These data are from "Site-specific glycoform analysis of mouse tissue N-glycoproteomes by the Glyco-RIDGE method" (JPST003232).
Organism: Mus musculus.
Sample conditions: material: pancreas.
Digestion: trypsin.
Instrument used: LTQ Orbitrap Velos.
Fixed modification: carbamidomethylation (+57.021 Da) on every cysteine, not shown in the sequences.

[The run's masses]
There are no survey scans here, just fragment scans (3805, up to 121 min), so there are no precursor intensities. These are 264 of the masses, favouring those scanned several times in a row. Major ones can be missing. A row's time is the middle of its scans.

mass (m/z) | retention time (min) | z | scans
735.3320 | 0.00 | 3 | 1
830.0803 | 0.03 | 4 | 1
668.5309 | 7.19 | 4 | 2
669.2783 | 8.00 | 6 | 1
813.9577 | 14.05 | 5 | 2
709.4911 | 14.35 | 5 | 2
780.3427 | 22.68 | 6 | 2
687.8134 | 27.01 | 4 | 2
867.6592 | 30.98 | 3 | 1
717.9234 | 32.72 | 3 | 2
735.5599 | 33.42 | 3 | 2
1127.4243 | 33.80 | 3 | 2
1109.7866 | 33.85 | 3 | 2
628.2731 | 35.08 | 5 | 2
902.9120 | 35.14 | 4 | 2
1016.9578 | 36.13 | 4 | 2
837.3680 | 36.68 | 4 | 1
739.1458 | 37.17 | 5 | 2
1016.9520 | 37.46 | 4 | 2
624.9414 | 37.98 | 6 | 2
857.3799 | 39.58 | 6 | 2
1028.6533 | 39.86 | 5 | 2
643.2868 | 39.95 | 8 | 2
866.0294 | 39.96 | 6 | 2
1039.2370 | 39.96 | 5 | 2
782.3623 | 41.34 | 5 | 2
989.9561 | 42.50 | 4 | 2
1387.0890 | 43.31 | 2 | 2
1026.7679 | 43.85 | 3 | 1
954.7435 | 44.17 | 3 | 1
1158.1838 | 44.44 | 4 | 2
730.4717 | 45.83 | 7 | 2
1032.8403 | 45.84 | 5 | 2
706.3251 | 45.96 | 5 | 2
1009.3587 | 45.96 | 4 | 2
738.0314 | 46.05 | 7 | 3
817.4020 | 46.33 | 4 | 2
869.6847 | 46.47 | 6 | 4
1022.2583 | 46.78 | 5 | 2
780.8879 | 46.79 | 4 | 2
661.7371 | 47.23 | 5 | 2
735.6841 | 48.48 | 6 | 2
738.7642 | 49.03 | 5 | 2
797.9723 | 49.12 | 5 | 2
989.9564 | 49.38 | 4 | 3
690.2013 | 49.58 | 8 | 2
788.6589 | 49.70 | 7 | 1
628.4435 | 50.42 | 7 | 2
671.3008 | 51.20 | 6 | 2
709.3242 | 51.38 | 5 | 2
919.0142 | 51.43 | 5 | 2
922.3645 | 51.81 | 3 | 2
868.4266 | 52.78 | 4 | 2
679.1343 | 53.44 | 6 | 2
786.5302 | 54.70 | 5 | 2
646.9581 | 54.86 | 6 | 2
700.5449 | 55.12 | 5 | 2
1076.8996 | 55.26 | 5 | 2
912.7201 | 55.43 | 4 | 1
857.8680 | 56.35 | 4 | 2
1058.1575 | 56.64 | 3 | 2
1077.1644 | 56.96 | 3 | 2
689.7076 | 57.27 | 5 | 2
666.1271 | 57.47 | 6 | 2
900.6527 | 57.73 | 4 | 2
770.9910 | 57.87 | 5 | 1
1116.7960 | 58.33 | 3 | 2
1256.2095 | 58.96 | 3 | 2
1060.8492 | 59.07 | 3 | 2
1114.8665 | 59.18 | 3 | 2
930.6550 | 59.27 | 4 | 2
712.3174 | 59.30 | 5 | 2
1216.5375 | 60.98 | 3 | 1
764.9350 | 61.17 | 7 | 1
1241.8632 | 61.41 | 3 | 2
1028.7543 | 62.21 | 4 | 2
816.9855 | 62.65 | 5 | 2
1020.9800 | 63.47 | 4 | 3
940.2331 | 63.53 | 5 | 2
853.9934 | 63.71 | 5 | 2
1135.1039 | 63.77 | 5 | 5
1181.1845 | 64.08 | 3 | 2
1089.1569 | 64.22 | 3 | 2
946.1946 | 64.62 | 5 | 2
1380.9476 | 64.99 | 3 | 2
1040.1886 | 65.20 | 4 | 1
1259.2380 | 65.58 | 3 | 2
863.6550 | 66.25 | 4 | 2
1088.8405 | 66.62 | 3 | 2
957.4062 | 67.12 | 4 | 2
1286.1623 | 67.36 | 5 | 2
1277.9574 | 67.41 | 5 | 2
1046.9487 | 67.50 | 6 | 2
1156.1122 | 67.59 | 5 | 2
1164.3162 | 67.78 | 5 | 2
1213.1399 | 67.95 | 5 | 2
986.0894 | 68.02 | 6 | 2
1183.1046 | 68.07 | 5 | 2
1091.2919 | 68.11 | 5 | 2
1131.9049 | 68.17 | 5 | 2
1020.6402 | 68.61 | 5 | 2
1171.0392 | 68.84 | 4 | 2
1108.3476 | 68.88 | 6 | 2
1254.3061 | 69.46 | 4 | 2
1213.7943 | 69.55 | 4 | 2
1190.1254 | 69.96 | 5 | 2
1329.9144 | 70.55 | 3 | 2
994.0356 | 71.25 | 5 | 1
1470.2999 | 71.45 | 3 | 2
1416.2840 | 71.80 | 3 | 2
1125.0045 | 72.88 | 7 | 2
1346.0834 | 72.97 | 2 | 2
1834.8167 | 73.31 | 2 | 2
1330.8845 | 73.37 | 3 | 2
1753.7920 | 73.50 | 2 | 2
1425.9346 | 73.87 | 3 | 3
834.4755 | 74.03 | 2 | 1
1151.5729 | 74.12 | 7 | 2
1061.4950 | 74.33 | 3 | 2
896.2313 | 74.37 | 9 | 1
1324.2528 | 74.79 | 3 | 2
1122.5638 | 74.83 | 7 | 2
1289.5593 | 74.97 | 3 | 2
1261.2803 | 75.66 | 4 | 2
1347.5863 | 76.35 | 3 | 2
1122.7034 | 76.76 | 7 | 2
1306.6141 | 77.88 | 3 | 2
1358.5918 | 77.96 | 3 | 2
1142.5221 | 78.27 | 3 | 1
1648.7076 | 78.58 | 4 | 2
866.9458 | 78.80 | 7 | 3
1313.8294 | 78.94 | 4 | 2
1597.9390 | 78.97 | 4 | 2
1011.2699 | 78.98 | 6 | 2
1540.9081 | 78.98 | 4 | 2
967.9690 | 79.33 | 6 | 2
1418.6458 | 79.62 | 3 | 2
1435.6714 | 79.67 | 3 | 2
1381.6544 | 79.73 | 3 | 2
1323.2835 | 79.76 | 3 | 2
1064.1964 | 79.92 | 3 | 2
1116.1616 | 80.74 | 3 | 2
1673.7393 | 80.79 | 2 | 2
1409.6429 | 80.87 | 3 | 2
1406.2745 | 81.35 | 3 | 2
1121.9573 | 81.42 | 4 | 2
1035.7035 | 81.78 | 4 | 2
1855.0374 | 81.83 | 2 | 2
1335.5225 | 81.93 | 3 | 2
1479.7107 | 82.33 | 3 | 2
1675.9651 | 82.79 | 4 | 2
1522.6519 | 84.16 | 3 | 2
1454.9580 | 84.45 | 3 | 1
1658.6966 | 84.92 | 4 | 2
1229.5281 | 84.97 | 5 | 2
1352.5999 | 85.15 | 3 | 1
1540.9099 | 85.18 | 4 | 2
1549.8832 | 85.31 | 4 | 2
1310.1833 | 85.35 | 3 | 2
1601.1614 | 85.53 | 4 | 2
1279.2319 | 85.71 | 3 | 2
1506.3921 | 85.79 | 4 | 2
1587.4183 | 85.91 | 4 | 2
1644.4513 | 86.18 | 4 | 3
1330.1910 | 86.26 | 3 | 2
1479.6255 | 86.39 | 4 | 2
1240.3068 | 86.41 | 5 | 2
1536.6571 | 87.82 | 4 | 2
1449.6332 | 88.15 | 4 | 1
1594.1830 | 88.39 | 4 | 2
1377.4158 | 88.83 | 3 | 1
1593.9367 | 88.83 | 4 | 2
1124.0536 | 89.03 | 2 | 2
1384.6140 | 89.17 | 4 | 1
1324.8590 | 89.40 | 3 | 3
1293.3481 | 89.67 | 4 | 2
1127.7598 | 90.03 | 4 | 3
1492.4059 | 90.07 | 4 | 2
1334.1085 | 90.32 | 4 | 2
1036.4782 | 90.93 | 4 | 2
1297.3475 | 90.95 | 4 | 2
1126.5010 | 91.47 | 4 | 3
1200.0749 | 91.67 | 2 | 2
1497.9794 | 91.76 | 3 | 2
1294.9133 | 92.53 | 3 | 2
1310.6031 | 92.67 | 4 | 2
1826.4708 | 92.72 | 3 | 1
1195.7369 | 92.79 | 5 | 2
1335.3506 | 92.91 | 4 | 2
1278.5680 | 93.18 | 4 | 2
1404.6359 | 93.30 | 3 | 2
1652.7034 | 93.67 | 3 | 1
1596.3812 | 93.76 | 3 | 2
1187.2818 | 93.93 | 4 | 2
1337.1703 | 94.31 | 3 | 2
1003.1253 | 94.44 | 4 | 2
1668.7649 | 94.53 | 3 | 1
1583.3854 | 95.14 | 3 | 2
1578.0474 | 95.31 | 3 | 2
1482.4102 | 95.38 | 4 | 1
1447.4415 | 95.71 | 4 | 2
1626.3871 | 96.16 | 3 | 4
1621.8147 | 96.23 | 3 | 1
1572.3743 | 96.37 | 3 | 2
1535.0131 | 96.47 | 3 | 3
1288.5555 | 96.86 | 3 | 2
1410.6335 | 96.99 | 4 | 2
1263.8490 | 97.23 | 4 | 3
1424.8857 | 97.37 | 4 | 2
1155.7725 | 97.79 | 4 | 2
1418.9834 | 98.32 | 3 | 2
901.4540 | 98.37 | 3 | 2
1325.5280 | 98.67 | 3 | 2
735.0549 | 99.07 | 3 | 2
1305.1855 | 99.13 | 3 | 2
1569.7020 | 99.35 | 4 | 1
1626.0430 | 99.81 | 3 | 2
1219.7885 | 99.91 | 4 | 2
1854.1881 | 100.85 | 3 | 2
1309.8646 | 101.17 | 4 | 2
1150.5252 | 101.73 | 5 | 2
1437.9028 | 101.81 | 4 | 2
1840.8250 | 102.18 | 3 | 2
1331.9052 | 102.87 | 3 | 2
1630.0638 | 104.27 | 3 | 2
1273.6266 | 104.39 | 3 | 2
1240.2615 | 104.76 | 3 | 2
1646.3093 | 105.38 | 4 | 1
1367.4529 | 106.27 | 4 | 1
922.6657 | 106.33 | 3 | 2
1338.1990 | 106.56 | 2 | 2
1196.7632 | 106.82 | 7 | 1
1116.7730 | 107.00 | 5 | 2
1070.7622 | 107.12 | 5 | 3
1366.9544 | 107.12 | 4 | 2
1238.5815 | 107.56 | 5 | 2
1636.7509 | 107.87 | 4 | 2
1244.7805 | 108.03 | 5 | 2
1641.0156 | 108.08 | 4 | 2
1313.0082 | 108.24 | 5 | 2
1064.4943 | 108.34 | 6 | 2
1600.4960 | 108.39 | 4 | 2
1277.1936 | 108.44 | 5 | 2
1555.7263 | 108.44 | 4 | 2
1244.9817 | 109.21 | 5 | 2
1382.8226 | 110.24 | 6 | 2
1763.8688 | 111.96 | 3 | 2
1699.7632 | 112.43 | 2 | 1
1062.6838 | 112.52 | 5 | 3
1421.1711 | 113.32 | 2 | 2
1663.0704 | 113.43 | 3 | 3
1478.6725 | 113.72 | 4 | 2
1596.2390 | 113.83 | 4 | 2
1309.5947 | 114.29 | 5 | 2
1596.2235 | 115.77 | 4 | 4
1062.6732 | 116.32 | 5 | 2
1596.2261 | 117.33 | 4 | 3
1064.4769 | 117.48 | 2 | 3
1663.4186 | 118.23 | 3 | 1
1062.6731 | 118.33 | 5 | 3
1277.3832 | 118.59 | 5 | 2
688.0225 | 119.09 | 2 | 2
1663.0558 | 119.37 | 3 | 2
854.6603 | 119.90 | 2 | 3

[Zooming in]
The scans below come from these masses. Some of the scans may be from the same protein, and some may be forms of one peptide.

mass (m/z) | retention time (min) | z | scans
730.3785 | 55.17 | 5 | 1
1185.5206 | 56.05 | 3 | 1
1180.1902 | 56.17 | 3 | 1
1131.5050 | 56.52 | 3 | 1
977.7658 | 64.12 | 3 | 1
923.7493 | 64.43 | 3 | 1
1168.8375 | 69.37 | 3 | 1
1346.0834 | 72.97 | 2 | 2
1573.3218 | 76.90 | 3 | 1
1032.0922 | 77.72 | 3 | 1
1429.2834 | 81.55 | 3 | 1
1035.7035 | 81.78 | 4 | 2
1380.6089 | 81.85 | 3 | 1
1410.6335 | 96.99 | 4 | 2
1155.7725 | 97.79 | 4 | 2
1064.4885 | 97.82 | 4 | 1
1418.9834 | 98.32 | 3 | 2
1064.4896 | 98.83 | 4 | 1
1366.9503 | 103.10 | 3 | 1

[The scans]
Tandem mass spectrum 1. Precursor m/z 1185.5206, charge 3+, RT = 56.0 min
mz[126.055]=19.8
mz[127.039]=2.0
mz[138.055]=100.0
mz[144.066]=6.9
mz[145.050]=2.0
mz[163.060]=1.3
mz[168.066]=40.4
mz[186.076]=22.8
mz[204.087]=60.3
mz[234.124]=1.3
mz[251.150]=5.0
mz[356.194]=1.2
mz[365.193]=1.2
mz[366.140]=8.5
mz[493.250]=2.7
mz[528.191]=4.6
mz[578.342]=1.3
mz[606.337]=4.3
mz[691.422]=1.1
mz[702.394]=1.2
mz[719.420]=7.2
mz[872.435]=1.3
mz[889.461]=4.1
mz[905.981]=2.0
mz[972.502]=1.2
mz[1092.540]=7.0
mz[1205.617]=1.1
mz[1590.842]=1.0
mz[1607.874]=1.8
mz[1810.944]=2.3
Peak annotations: y8 (889.46), b2 +LH (251.15), b3 +N (365.19), b4 +Q (493.25), b5 +L (606.34), b6 +L (719.42), y8-17 (872.44), b6-17 (702.39), a5 (578.34), a6 (691.42), HexNAc fragment (138.06), HexNAc fragment (144.07), HexNAc-2H2O (168.07), HexNAc-H2O (186.08), HexNAc (204.09), HexHexNAc (366.14), Hex2HexNAc (528.19), Y1^2 (905.98), Y0 (1607.87), Y1 (1810.94), int(NQL) (356.19)
Putative peptide: LHNQLLPN[+1946.6873]TTTVEK
Posterior probability: 90%

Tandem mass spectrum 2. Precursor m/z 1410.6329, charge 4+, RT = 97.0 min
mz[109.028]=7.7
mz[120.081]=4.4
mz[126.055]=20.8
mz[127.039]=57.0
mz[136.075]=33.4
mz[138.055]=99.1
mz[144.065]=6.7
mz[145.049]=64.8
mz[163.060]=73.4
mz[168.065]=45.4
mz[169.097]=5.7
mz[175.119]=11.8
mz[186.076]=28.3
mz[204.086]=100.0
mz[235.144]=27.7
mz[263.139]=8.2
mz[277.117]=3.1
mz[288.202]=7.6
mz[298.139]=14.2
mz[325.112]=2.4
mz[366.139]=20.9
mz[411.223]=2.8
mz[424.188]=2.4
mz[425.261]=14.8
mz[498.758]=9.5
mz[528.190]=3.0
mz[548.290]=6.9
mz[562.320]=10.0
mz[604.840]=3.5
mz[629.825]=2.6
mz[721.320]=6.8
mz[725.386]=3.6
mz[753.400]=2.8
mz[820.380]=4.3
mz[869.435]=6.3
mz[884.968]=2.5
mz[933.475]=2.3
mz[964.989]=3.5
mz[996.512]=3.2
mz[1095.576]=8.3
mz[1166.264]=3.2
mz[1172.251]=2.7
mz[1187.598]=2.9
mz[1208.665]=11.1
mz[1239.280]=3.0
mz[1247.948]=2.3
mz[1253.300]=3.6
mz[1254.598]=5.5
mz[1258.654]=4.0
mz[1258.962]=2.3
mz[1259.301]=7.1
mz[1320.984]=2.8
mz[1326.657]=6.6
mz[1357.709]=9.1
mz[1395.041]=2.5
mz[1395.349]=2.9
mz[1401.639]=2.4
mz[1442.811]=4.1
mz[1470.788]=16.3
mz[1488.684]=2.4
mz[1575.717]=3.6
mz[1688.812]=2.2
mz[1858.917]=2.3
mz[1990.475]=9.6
Peak annotations: y1 +R (175.12), y2 +I (288.20), y3 +H (425.26), y4 +H (562.32), y5 +Y (725.39), y7 +GS (869.44), b2 +VY (263.14), b10 (1187.60), b11 +A (1258.65), b11^2 (629.83), b12 +V (1357.71), b13 +L (1470.79), a2 (235.14), HexNAc fragment (138.06), HexNAc fragment (144.07), HexNAc-2H2O (168.07), HexNAc-H2O (186.08), HexNAc (204.09), HexHexNAc (366.14), Hex2HexNAc (528.19), Y0^3 (1258.96), Y1^3 (1326.66), int(PA) (169.10), int(EF) (277.12), int(PAE) (298.14), int(LPAE) (411.22), int(EFF) (424.19), int(PAEFFE) (721.32), imm F (120.08), imm Y (136.08), Y0^3+i (1259.30)
Putative peptide: VYPSDNIRIEAVLPAEFFEVLSSSQN[+1864.6342]GSYHHIR
Posterior probability: 90%

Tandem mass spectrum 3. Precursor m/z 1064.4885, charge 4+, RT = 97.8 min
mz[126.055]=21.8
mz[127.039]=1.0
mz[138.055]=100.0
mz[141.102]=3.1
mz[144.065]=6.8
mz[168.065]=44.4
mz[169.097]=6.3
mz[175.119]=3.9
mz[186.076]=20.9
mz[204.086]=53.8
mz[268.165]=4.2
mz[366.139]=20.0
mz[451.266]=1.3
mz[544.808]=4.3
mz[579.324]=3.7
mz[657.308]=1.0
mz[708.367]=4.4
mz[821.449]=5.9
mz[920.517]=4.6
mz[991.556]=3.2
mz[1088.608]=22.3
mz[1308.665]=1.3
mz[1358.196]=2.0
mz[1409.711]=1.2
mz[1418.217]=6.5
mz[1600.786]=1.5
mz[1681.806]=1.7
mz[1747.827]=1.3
Peak annotations: y1 +R (175.12), y3 +YL (451.27), y4 +Q (579.32), y5 +E (708.37), y6 +I (821.45), y7 +V (920.52), y8 +A (991.56), y9 +P (1088.61), y9^2 (544.81), b5 (657.31), HexNAc fragment (138.06), HexNAc fragment (144.07), HexNAc-2H2O (168.07), HexNAc-H2O (186.08), HexNAc (204.09), HexHexNAc (366.14), Y1^2 (1418.22), Y3^2 (1600.79), Y4^2 (1681.81), int(PA-28) (141.10), int(PA) (169.10), int(PAV) (268.17)
Putative peptide: RFHSELN[+1622.5816]ISESMIPAVIEQYLR
Posterior probability: 90%

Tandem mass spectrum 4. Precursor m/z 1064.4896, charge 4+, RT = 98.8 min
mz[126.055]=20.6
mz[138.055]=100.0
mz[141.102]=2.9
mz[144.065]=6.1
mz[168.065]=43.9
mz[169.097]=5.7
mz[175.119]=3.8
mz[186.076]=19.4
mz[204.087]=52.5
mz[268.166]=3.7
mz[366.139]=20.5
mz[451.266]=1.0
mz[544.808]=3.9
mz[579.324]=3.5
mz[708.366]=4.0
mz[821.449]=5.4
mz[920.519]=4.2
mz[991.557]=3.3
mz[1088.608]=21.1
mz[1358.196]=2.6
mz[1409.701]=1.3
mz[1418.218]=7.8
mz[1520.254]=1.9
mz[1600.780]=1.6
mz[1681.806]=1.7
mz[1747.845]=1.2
Peak annotations: y1 +R (175.12), y3 +YL (451.27), y4 +Q (579.32), y5 +E (708.37), y6 +I (821.45), y7 +V (920.52), y8 +A (991.56), y9 +P (1088.61), y9^2 (544.81), HexNAc fragment (138.06), HexNAc fragment (144.07), HexNAc-2H2O (168.07), HexNAc-H2O (186.08), HexNAc (204.09), HexHexNAc (366.14), Y1^2 (1418.22), Y3^2 (1600.78), Y4^2 (1681.81), int(PA-28) (141.10), int(PA) (169.10), int(PAV) (268.17)
Putative peptide: RFHSELN[+1622.5816]ISESMIPAVIEQYLR
Posterior probability: 90%

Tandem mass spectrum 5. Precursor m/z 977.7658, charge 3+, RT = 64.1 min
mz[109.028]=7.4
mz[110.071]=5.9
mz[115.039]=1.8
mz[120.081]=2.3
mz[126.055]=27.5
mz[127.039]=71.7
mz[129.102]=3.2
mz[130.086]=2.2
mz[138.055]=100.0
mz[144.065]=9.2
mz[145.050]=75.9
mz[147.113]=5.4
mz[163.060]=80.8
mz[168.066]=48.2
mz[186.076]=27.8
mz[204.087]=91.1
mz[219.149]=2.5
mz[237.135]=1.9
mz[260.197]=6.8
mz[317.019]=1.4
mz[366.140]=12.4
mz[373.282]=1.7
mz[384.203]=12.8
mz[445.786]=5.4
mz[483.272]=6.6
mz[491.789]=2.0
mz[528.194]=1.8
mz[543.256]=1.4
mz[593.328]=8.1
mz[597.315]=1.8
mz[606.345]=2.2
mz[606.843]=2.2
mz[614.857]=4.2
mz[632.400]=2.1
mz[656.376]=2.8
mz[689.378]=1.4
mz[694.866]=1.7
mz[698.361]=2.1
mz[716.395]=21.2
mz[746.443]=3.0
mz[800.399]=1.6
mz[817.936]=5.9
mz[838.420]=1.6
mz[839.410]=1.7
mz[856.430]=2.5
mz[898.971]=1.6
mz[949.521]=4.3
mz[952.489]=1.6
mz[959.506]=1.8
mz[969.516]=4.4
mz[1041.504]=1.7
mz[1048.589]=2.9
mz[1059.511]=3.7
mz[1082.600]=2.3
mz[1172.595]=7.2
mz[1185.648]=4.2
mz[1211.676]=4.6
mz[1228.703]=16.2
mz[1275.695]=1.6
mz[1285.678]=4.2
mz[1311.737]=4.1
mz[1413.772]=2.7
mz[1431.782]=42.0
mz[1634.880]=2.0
Peak annotations: y1 +K (147.11), y2 +L (260.20), y3 +I (373.28), y6 +TSA (632.40), y7 +N (746.44), y9^2 +HV (491.79), b3 +FVH (384.20), b4 +V (483.27), b5 +N (597.32), b6 +T (698.36), b8 +SA (856.43), b9 +I (969.52), b10 +L (1082.60), y1-18 (129.10), y1-17 (130.09), b8-18 (838.42), b8-17 (839.41), b9-17 (952.49), a2 (219.15), HexNAc fragment (138.06), HexNAc fragment (144.07), HexNAc-2H2O (168.07), HexNAc-H2O (186.08), HexNAc (204.09), HexHexNAc (366.14), Hex2HexNAc (528.19), Y0^2 (614.86), Y1^2 (716.40), Y2^2 (817.94), Y3^2 (898.97), Y0 (1228.70), Y1 (1431.78), int(VH) (237.14), imm H (110.07), imm F (120.08)
Putative peptide: FVHVN[+1702.5813]TSAILK
Posterior probability: 90%

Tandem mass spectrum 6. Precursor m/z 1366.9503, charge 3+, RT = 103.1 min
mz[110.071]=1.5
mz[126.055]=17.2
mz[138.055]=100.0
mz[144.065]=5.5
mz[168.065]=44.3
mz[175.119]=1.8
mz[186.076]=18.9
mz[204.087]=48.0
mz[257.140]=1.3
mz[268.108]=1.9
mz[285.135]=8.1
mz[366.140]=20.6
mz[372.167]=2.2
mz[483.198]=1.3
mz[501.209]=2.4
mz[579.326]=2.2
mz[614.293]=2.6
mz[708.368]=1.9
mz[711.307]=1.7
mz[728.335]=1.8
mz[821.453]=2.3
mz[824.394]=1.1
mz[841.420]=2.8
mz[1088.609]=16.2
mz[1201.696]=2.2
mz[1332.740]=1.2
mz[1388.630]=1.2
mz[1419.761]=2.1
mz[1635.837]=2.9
Peak annotations: -
Putative peptide: no reliable match

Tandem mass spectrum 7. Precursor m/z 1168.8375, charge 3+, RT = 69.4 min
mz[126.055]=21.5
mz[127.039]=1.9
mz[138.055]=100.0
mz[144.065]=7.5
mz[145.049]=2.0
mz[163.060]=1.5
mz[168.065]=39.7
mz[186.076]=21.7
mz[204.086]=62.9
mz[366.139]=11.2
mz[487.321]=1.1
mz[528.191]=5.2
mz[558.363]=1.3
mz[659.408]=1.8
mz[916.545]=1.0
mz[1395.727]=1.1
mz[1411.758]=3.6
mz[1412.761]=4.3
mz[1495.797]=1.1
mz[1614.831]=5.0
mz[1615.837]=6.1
Peak annotations: y4 (487.32), y5 +A (558.36), y6 +T (659.41), y9 +GSL (916.55), HexNAc fragment (138.06), HexNAc fragment (144.07), HexNAc-2H2O (168.07), HexNAc-H2O (186.08), HexNAc (204.09), HexHexNAc (366.14), Hex2HexNAc (528.19), Y0 (1411.76), Y1 (1614.83), Y0+i (1412.76), Y1+i (1615.84)
Putative peptide: AFYNGSLTAQIVK carrying about 2093 Da of N-glycan of unsettled composition
Posterior probability: 90%

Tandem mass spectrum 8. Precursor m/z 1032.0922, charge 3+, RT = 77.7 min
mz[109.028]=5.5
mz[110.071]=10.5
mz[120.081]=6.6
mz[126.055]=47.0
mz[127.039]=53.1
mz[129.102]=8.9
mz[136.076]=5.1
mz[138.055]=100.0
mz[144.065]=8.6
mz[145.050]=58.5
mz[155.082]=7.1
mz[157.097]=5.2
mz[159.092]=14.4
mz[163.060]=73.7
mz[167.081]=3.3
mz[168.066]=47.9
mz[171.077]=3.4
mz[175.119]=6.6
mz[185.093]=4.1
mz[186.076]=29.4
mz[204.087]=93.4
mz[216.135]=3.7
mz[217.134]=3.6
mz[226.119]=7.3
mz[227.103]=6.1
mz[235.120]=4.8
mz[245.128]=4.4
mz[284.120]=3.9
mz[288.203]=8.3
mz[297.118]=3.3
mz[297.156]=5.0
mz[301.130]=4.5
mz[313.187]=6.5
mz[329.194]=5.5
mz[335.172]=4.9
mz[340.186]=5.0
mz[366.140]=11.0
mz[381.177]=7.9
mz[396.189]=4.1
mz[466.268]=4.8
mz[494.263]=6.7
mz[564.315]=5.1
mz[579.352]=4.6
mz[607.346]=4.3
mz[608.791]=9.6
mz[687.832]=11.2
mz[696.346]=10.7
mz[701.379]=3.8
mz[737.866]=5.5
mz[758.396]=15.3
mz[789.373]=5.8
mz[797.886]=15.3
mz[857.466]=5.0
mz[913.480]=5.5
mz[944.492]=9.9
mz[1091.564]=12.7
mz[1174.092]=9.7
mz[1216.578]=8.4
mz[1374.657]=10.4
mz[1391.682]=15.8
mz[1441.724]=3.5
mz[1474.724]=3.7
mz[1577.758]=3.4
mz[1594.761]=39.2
Peak annotations: y1 +R (175.12), y2 +L (288.20), y4 +FE (564.32), y5 +H (701.38), y6 +G (758.40), y7 +V (857.47), y8 +S (944.49), y9 +F (1091.56), b2 +WN (301.13), HexNAc fragment (138.06), HexNAc fragment (144.07), HexNAc-2H2O (168.07), HexNAc-H2O (186.08), HexNAc (204.09), HexHexNAc (366.14), Y0^2 (696.35), Y1^2 (797.89), Y0 (1391.68), Y1 (1594.76), int(VG-28) (129.10), int(VG) (157.10), imm H (110.07), imm F (120.08), imm W (159.09)
Putative peptide: WN[+1702.5813]FSVGHFELR
Posterior probability: 90%

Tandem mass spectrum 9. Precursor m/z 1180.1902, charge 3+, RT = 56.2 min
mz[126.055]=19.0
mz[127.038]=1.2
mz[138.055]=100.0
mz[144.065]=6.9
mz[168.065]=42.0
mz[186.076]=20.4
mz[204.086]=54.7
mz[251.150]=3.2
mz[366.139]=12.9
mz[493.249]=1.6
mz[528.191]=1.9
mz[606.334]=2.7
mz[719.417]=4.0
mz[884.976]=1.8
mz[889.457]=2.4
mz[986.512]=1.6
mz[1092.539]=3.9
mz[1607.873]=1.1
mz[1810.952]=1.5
Peak annotations: y8 (889.46), b2 +LH (251.15), b4 +NQ (493.25), b5 +L (606.33), b6 +L (719.42), HexNAc fragment (138.06), HexNAc fragment (144.07), HexNAc-2H2O (168.07), HexNAc-H2O (186.08), HexNAc (204.09), HexHexNAc (366.14), Hex2HexNAc (528.19), Y0 (1607.87), Y1 (1810.95)
Putative peptide: LHNQLLPNTTTVEK carrying about 1931 Da of N-glycan of unsettled composition
Posterior probability: 90%

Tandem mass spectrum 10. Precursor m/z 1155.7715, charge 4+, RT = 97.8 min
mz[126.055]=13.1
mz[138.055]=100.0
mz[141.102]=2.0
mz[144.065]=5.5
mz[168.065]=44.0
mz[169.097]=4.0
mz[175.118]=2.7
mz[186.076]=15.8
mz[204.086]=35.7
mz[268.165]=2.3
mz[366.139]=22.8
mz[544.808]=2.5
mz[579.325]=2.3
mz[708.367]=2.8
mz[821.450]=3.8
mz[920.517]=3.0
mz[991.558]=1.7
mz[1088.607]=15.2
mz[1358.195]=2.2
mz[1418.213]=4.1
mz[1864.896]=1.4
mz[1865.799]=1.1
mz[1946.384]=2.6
Peak annotations: -
Putative peptide: no reliable match

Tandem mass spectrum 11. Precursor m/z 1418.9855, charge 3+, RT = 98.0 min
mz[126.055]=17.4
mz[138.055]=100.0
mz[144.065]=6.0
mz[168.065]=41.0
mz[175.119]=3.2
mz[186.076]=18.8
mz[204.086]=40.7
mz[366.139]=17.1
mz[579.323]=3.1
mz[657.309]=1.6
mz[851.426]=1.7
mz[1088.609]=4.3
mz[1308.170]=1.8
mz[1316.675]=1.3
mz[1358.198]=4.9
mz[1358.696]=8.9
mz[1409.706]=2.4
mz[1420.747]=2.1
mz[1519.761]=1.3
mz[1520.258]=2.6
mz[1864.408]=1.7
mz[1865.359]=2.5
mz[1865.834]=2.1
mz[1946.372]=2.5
Peak annotations: -
Putative peptide: none found

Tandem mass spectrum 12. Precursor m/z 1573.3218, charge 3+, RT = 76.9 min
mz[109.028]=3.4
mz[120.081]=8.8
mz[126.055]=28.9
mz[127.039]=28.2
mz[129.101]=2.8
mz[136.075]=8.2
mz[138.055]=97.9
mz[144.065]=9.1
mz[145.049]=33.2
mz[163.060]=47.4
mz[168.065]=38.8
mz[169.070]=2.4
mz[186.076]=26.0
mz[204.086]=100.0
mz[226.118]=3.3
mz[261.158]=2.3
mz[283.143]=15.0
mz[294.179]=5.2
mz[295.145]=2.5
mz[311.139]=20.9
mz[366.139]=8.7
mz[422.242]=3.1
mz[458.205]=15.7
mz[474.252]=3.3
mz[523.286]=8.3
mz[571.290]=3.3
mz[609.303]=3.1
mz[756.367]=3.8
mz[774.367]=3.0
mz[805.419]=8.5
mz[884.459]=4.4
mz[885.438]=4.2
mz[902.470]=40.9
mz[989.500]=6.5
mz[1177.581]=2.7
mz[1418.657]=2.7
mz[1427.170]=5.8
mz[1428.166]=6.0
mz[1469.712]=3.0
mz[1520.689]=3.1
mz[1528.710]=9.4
Peak annotations: y2 +FK (294.18), y3 +Q (422.24), y4 +T (523.29), y7 +PGQ (805.42), y8 +P (902.47), y9 +S (989.50), y11 +TS (1177.58), b2 +YF (311.14), b3 +F (458.21), b4 +L (571.29), b7 +QSV (885.44), y1-18 (129.10), y8-18 (884.46), a2 (283.14), HexNAc fragment (138.06), HexNAc fragment (144.07), HexNAc-2H2O (168.07), HexNAc-H2O (186.08), HexNAc (204.09), HexHexNAc (366.14), Y0^2 (1427.17), Y1^2 (1528.71), int(FL) (261.16), int(FF) (295.15), imm F (120.08), imm Y (136.08), HexNAc-2H2O+i (169.07)
Putative peptide: YFFLQSVDSDGRN[+1864.6342]FTSSPPGQTQFK
Posterior probability: 90%

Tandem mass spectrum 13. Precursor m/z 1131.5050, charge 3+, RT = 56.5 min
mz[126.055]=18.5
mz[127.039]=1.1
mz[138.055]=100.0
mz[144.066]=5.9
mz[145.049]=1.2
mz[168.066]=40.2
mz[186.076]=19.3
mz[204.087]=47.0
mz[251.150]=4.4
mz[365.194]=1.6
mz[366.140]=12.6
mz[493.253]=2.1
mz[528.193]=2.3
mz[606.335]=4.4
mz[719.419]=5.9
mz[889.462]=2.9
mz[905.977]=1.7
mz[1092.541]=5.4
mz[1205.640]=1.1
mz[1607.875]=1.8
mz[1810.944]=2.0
Peak annotations: y8 (889.46), b2 +LH (251.15), b3 +N (365.19), b4 +Q (493.25), b5 +L (606.34), b6 +L (719.42), HexNAc fragment (138.06), HexNAc fragment (144.07), HexNAc-2H2O (168.07), HexNAc-H2O (186.08), HexNAc (204.09), HexHexNAc (366.14), Hex2HexNAc (528.19), Y1^2 (905.98), Y0 (1607.88), Y1 (1810.94)
Putative peptide: LHNQLLPN[+1784.6344]TTTVEK
Posterior probability: 90%

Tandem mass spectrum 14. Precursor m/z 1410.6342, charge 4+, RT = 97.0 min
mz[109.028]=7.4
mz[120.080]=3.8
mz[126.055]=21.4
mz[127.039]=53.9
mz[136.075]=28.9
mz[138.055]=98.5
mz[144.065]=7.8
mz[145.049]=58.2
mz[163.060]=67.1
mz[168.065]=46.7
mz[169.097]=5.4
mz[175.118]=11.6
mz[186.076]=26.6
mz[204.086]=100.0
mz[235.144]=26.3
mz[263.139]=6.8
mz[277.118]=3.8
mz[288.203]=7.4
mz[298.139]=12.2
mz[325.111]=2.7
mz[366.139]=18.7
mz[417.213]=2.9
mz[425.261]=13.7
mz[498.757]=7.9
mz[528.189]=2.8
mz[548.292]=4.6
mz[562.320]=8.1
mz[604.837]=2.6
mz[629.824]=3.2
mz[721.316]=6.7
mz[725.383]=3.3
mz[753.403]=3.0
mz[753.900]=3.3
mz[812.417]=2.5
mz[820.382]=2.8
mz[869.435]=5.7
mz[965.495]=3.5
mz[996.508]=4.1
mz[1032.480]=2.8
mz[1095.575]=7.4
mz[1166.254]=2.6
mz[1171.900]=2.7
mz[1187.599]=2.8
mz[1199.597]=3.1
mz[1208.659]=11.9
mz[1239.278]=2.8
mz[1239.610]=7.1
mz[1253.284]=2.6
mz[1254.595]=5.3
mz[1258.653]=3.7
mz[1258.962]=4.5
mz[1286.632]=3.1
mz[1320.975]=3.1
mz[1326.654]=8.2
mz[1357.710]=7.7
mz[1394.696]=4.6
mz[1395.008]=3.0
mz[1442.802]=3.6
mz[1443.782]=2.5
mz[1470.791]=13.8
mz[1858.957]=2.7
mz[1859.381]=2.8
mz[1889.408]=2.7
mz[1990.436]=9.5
Peak annotations: y1 +R (175.12), y2 +I (288.20), y3 +H (425.26), y4 +H (562.32), y5 +Y (725.38), y6 +S (812.42), y7 +G (869.44), b2 +VY (263.14), b10 (1187.60), b11^2 +A (629.82), b12 +V (1357.71), b13 +L (1470.79), a2 (235.14), a13 (1442.80), HexNAc fragment (138.06), HexNAc fragment (144.07), HexNAc-2H2O (168.07), HexNAc-H2O (186.08), HexNAc (204.09), HexHexNAc (366.14), Hex2HexNAc (528.19), Y0^3 (1258.96), Y1^3 (1326.65), int(PA) (169.10), int(EF) (277.12), int(PAE) (298.14), int(PAEFFE) (721.32), imm F (120.08), imm Y (136.08)
Putative peptide: VYPSDNIRIEAVLPAEFFEVLSSSQN[+1864.6342]GSYHHIR
Posterior probability: 90%

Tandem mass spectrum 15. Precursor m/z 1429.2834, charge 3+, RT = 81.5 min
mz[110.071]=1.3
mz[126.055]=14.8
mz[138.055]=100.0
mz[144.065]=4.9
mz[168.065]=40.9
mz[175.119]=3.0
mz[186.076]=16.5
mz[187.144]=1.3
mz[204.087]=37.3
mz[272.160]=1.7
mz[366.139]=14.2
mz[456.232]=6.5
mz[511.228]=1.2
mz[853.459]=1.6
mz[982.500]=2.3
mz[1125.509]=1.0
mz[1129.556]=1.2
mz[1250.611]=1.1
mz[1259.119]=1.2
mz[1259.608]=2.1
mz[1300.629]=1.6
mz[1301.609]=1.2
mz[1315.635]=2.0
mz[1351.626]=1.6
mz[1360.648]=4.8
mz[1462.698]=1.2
Peak annotations: y1 +R (175.12), y4 +SGH (456.23), b3 +TLG (272.16), b8 (853.46), b9 +E (982.50), b12 +FAD (1315.64), a2 (187.14), HexNAc fragment (138.06), HexNAc fragment (144.07), HexNAc-2H2O (168.07), HexNAc-H2O (186.08), HexNAc (204.09), HexHexNAc (366.14), Y0^2 (1259.12), Y1^2 (1360.65), int(PFHE) (511.23), imm H (110.07)
Putative peptide: TLGISPFHEFADVVFTANDSGHR, glycosylated (about 1769 Da of glycan, composition uncertain)
Posterior probability: 90%

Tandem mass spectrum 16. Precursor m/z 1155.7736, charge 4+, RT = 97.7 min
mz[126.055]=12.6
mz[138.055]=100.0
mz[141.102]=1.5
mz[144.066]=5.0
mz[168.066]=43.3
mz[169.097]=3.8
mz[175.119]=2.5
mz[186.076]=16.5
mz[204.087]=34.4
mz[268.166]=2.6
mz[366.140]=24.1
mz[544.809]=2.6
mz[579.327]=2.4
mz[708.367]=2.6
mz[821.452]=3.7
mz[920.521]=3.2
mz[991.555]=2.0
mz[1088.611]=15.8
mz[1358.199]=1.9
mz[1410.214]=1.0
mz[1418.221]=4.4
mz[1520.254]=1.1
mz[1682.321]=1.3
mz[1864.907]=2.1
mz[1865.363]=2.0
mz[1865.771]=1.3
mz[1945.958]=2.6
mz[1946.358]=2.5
Peak annotations: -
Putative peptide: no confident match

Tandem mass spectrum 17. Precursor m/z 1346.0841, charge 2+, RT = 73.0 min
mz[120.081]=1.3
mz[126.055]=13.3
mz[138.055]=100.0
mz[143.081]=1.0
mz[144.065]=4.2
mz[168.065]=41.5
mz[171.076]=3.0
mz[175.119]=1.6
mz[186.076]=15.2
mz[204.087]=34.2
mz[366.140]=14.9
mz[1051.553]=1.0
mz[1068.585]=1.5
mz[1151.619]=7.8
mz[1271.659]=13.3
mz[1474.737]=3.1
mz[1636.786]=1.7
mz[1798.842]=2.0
Peak annotations: -
Putative peptide: unknown

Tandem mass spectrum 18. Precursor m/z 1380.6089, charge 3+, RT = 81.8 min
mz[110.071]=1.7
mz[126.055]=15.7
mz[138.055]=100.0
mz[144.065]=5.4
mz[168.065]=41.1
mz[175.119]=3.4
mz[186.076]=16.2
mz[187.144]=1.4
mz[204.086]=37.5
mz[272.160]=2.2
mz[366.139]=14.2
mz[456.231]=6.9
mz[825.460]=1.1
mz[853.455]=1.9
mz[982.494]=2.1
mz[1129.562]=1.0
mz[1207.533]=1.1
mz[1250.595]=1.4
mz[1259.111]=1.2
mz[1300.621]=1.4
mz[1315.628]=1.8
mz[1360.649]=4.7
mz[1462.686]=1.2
Peak annotations: y1 +R (175.12), y4 +SGH (456.23), b3 +TLG (272.16), b8 (853.46), b9 +E (982.49), b10 +F (1129.56), b12 +AD (1315.63), a2 (187.14), a8 (825.46), HexNAc fragment (138.06), HexNAc fragment (144.07), HexNAc-2H2O (168.07), HexNAc-H2O (186.08), HexNAc (204.09), HexHexNAc (366.14), Y0^2 (1259.11), Y1^2 (1360.65), imm H (110.07)
Putative peptide: TLGISPFHEFADVVFTAN[+1622.5816]DSGHR
Posterior probability: 90%

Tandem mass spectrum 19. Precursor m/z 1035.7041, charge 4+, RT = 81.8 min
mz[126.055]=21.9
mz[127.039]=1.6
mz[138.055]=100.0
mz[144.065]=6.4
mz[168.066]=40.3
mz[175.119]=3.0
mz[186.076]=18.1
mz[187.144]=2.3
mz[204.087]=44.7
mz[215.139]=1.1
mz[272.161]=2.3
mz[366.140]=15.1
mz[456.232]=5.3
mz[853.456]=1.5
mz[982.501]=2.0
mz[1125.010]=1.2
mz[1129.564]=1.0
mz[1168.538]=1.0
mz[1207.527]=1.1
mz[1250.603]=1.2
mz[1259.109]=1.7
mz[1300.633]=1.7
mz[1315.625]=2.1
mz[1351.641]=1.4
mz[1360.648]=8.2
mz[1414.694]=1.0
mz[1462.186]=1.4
Peak annotations: y1 +R (175.12), y4 +SGH (456.23), b2 +TL (215.14), b3 +G (272.16), b8 (853.46), b9 +E (982.50), b10 +F (1129.56), b12 +AD (1315.63), b13 +V (1414.69), a2 (187.14), HexNAc fragment (138.06), HexNAc fragment (144.07), HexNAc-2H2O (168.07), HexNAc-H2O (186.08), HexNAc (204.09), HexHexNAc (366.14), Y0^2 (1259.11), Y1^2 (1360.65), Y2^2 (1462.19)
Putative peptide: TLGISPFHEFADVVFTAN[+1622.5816]DSGHR
Posterior probability: 90%

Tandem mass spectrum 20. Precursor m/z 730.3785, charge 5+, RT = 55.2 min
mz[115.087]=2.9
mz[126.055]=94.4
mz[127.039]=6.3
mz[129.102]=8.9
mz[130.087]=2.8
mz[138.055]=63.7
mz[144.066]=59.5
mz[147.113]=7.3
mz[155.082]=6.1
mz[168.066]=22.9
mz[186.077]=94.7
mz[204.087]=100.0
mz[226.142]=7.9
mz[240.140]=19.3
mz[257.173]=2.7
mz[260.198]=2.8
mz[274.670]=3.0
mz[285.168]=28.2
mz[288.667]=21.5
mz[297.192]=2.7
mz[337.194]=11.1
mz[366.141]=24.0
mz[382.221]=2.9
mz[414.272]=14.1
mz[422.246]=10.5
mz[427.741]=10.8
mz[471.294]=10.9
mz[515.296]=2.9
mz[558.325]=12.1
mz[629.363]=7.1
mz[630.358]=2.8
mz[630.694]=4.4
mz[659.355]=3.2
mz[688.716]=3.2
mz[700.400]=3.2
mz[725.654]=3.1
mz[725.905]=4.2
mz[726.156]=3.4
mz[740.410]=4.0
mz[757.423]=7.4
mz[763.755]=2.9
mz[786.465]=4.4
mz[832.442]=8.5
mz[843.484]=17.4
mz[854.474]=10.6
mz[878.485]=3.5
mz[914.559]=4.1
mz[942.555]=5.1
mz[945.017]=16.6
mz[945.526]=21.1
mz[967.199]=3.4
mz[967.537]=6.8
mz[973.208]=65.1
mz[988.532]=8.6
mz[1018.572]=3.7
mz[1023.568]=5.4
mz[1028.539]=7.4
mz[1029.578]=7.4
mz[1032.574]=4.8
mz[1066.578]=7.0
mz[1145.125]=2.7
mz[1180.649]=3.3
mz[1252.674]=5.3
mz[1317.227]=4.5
Peak annotations: y1 +K (147.11), y2 +L (260.20), y4 +PG (414.27), y5 +G (471.29), y6 +S (558.33), y7 +A (629.36), y8 +A (700.40), y9 +G (757.42), y10 +P (854.47), y10^2 (427.74), y12 +SS (1028.54), y18^2 (832.44), y20^2 +PK (945.02), y21^2 +S (988.53), y21^3 (659.36), y23^2 +GV (1066.58), y28^2 (1317.23), y28^3 (878.49), b3 +GAR (285.17), b4 +P (382.22), b5^2 +P (240.14), b6^2 +P (288.67), b7^2 +P (337.19), b8 +L (786.47), b9 +G (843.48), b9^2 (422.25), b10 +V (942.56), b11 +S (1029.58), b11^2 (515.30), b19^3 (630.69), b21^2 +SS (1032.57), b21^3 (688.72), b24^2 +PGA (1145.13), b24^3 (763.76), b25^2 +A (1180.65), b27^2 +SG (1252.67), y1-18 (129.10), y1-17 (130.09), b21-18^2 (1023.57), a3 (257.17), a10 (914.56), HexNAc fragment (138.06), HexNAc fragment (144.07), HexNAc-2H2O (168.07), HexNAc-H2O (186.08), HexNAc (204.09), HexHexNAc (366.14), Y0^3 (973.21), int(PG) (155.08), y20^2+i (945.53)
Putative peptide: GARPPPPLGVSPKPRPGLDSSPGAASGPGLK, carrying O-linked sugar of composition HexNAc2Hex2 (+730.264 Da) at an undetermined site
Posterior probability: 90%

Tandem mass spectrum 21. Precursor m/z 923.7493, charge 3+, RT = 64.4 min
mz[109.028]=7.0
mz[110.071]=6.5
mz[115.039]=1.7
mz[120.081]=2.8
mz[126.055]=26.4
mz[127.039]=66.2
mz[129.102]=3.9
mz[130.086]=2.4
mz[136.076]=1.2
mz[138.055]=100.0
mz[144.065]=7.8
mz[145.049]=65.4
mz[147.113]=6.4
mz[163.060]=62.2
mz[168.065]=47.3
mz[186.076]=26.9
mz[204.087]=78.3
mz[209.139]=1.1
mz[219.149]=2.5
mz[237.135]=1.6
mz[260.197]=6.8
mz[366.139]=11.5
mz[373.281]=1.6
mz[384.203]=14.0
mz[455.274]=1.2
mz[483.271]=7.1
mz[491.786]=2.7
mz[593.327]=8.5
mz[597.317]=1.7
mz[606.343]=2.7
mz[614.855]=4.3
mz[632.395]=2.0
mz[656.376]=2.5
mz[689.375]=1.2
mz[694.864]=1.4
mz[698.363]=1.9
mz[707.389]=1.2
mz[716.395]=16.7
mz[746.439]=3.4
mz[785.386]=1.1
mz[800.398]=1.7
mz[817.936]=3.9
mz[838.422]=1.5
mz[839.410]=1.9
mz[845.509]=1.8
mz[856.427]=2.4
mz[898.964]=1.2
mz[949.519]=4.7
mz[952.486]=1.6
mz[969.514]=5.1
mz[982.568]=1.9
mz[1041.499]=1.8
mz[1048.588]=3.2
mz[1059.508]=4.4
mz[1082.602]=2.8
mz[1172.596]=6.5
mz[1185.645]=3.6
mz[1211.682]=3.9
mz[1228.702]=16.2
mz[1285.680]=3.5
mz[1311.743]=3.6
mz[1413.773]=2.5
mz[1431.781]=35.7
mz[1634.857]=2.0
Peak annotations: y1 +K (147.11), y2 +L (260.20), y3 +I (373.28), y6 +TSA (632.40), y7 +N (746.44), y8 +V (845.51), y9 +H (982.57), y9^2 (491.79), b3 +FVH (384.20), b4 +V (483.27), b5 +N (597.32), b6 +T (698.36), b7 +S (785.39), b8 +A (856.43), b9 +I (969.51), b10 +L (1082.60), y1-18 (129.10), y1-17 (130.09), b8-18 (838.42), b8-17 (839.41), b9-17 (952.49), a2 (219.15), a4 (455.27), HexNAc fragment (138.06), HexNAc fragment (144.07), HexNAc-2H2O (168.07), HexNAc-H2O (186.08), HexNAc (204.09), HexHexNAc (366.14), Y0^2 (614.86), Y1^2 (716.40), Y2^2 (817.94), Y3^2 (898.96), Y0 (1228.70), Y1 (1431.78), Y2 (1634.86), int(VH-28) (209.14), int(VH) (237.14), imm H (110.07), imm F (120.08)
Putative peptide: FVHVN[+1540.5285]TSAILK
Posterior probability: 90%

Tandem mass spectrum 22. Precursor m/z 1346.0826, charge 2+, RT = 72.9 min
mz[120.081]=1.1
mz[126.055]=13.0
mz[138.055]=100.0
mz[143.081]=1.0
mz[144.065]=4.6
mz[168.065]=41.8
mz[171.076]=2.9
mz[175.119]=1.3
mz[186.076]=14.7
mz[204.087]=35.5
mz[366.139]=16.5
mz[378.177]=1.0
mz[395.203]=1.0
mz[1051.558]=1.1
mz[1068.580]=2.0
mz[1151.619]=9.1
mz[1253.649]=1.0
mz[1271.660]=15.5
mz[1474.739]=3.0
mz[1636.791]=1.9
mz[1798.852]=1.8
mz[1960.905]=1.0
Peak annotations: y1 +R (175.12), y3 +YG (395.20), y3-17 (378.18), HexNAc fragment (138.06), HexNAc fragment (144.07), HexNAc-2H2O (168.07), HexNAc-H2O (186.08), HexNAc (204.09), HexHexNAc (366.14), Y0 (1068.58), Y1 (1271.66), Y2 (1474.74), Y3 (1636.79), Y4 (1798.85), Y5 (1960.91), imm F (120.08)
Putative peptide: FN[+1622.5816]VSLIYGR
Posterior probability: 90%

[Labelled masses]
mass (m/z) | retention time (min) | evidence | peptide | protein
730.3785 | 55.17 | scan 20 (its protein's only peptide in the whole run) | GARPPPPLGVSPKPRPGLDSSPGAASGPGLK + O-linked sugar of composition HexNAc2Hex2 (+730.264 Da) (site open) | B4galt1 (rests on one peptide)
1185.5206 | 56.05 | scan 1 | LHNQLLPN[+1946.6873]TTTVEK | Ggt1
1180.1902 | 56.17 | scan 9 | LHNQLLPNTTTVEK carrying about 1931 Da of N-glycan of unsettled composition | Ggt1
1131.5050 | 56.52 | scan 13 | LHNQLLPN[+1784.6344]TTTVEK | Ggt1
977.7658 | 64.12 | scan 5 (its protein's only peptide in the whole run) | FVHVN[+1702.5813]TSAILK | Pomt1 (rests on one peptide)
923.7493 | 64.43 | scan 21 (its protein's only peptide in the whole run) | FVHVN[+1540.5285]TSAILK | Pomt1 (rests on one peptide)
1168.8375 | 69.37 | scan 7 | AFYNGSLTAQIVK with an N-glycan of about 2093 Da, composition not settled | Ggt1
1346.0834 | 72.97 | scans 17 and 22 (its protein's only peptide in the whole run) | FN[+1622.5816]VSLIYGR | Cfi (rests on one peptide)
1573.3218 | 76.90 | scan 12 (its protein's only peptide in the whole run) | YFFLQSVDSDGRN[+1864.6342]FTSSPPGQTQFK | Poglut3 (rests on one peptide)
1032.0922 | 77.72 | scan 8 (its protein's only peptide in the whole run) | WN[+1702.5813]FSVGHFELR | Eif2ak3 (rests on one peptide)
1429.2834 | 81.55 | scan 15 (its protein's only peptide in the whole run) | TLGISPFHEFADVVFTANDSGHR with an N-glycan of about 1769 Da, composition not settled | Ttr (rests on one peptide)
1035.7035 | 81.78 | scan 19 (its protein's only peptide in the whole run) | TLGISPFHEFADVVFTAN[+1622.5816]DSGHR | Ttr (rests on one peptide)
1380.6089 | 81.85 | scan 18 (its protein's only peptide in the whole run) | TLGISPFHEFADVVFTAN[+1622.5816]DSGHR | Ttr (rests on one peptide)
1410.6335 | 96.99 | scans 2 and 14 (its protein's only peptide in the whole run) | VYPSDNIRIEAVLPAEFFEVLSSSQN[+1864.6342]GSYHHIR | Nup210 (rests on one peptide)
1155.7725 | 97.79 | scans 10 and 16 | no label | -
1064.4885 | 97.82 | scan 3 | RFHSELN[+1622.5816]ISESMIPAVIEQYLR | Ces1c
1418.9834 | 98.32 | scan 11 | no label | -
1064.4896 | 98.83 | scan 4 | RFHSELN[+1622.5816]ISESMIPAVIEQYLR | Ces1c
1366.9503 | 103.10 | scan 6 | no label | -

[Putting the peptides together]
- Scans 1, 7, 9 and 13: 2 peptides of Glutathione hydrolase 1 proenzyme (Ggt1, Q60928). These scans cover residues 226-238 and 503-516 of its 568 residues.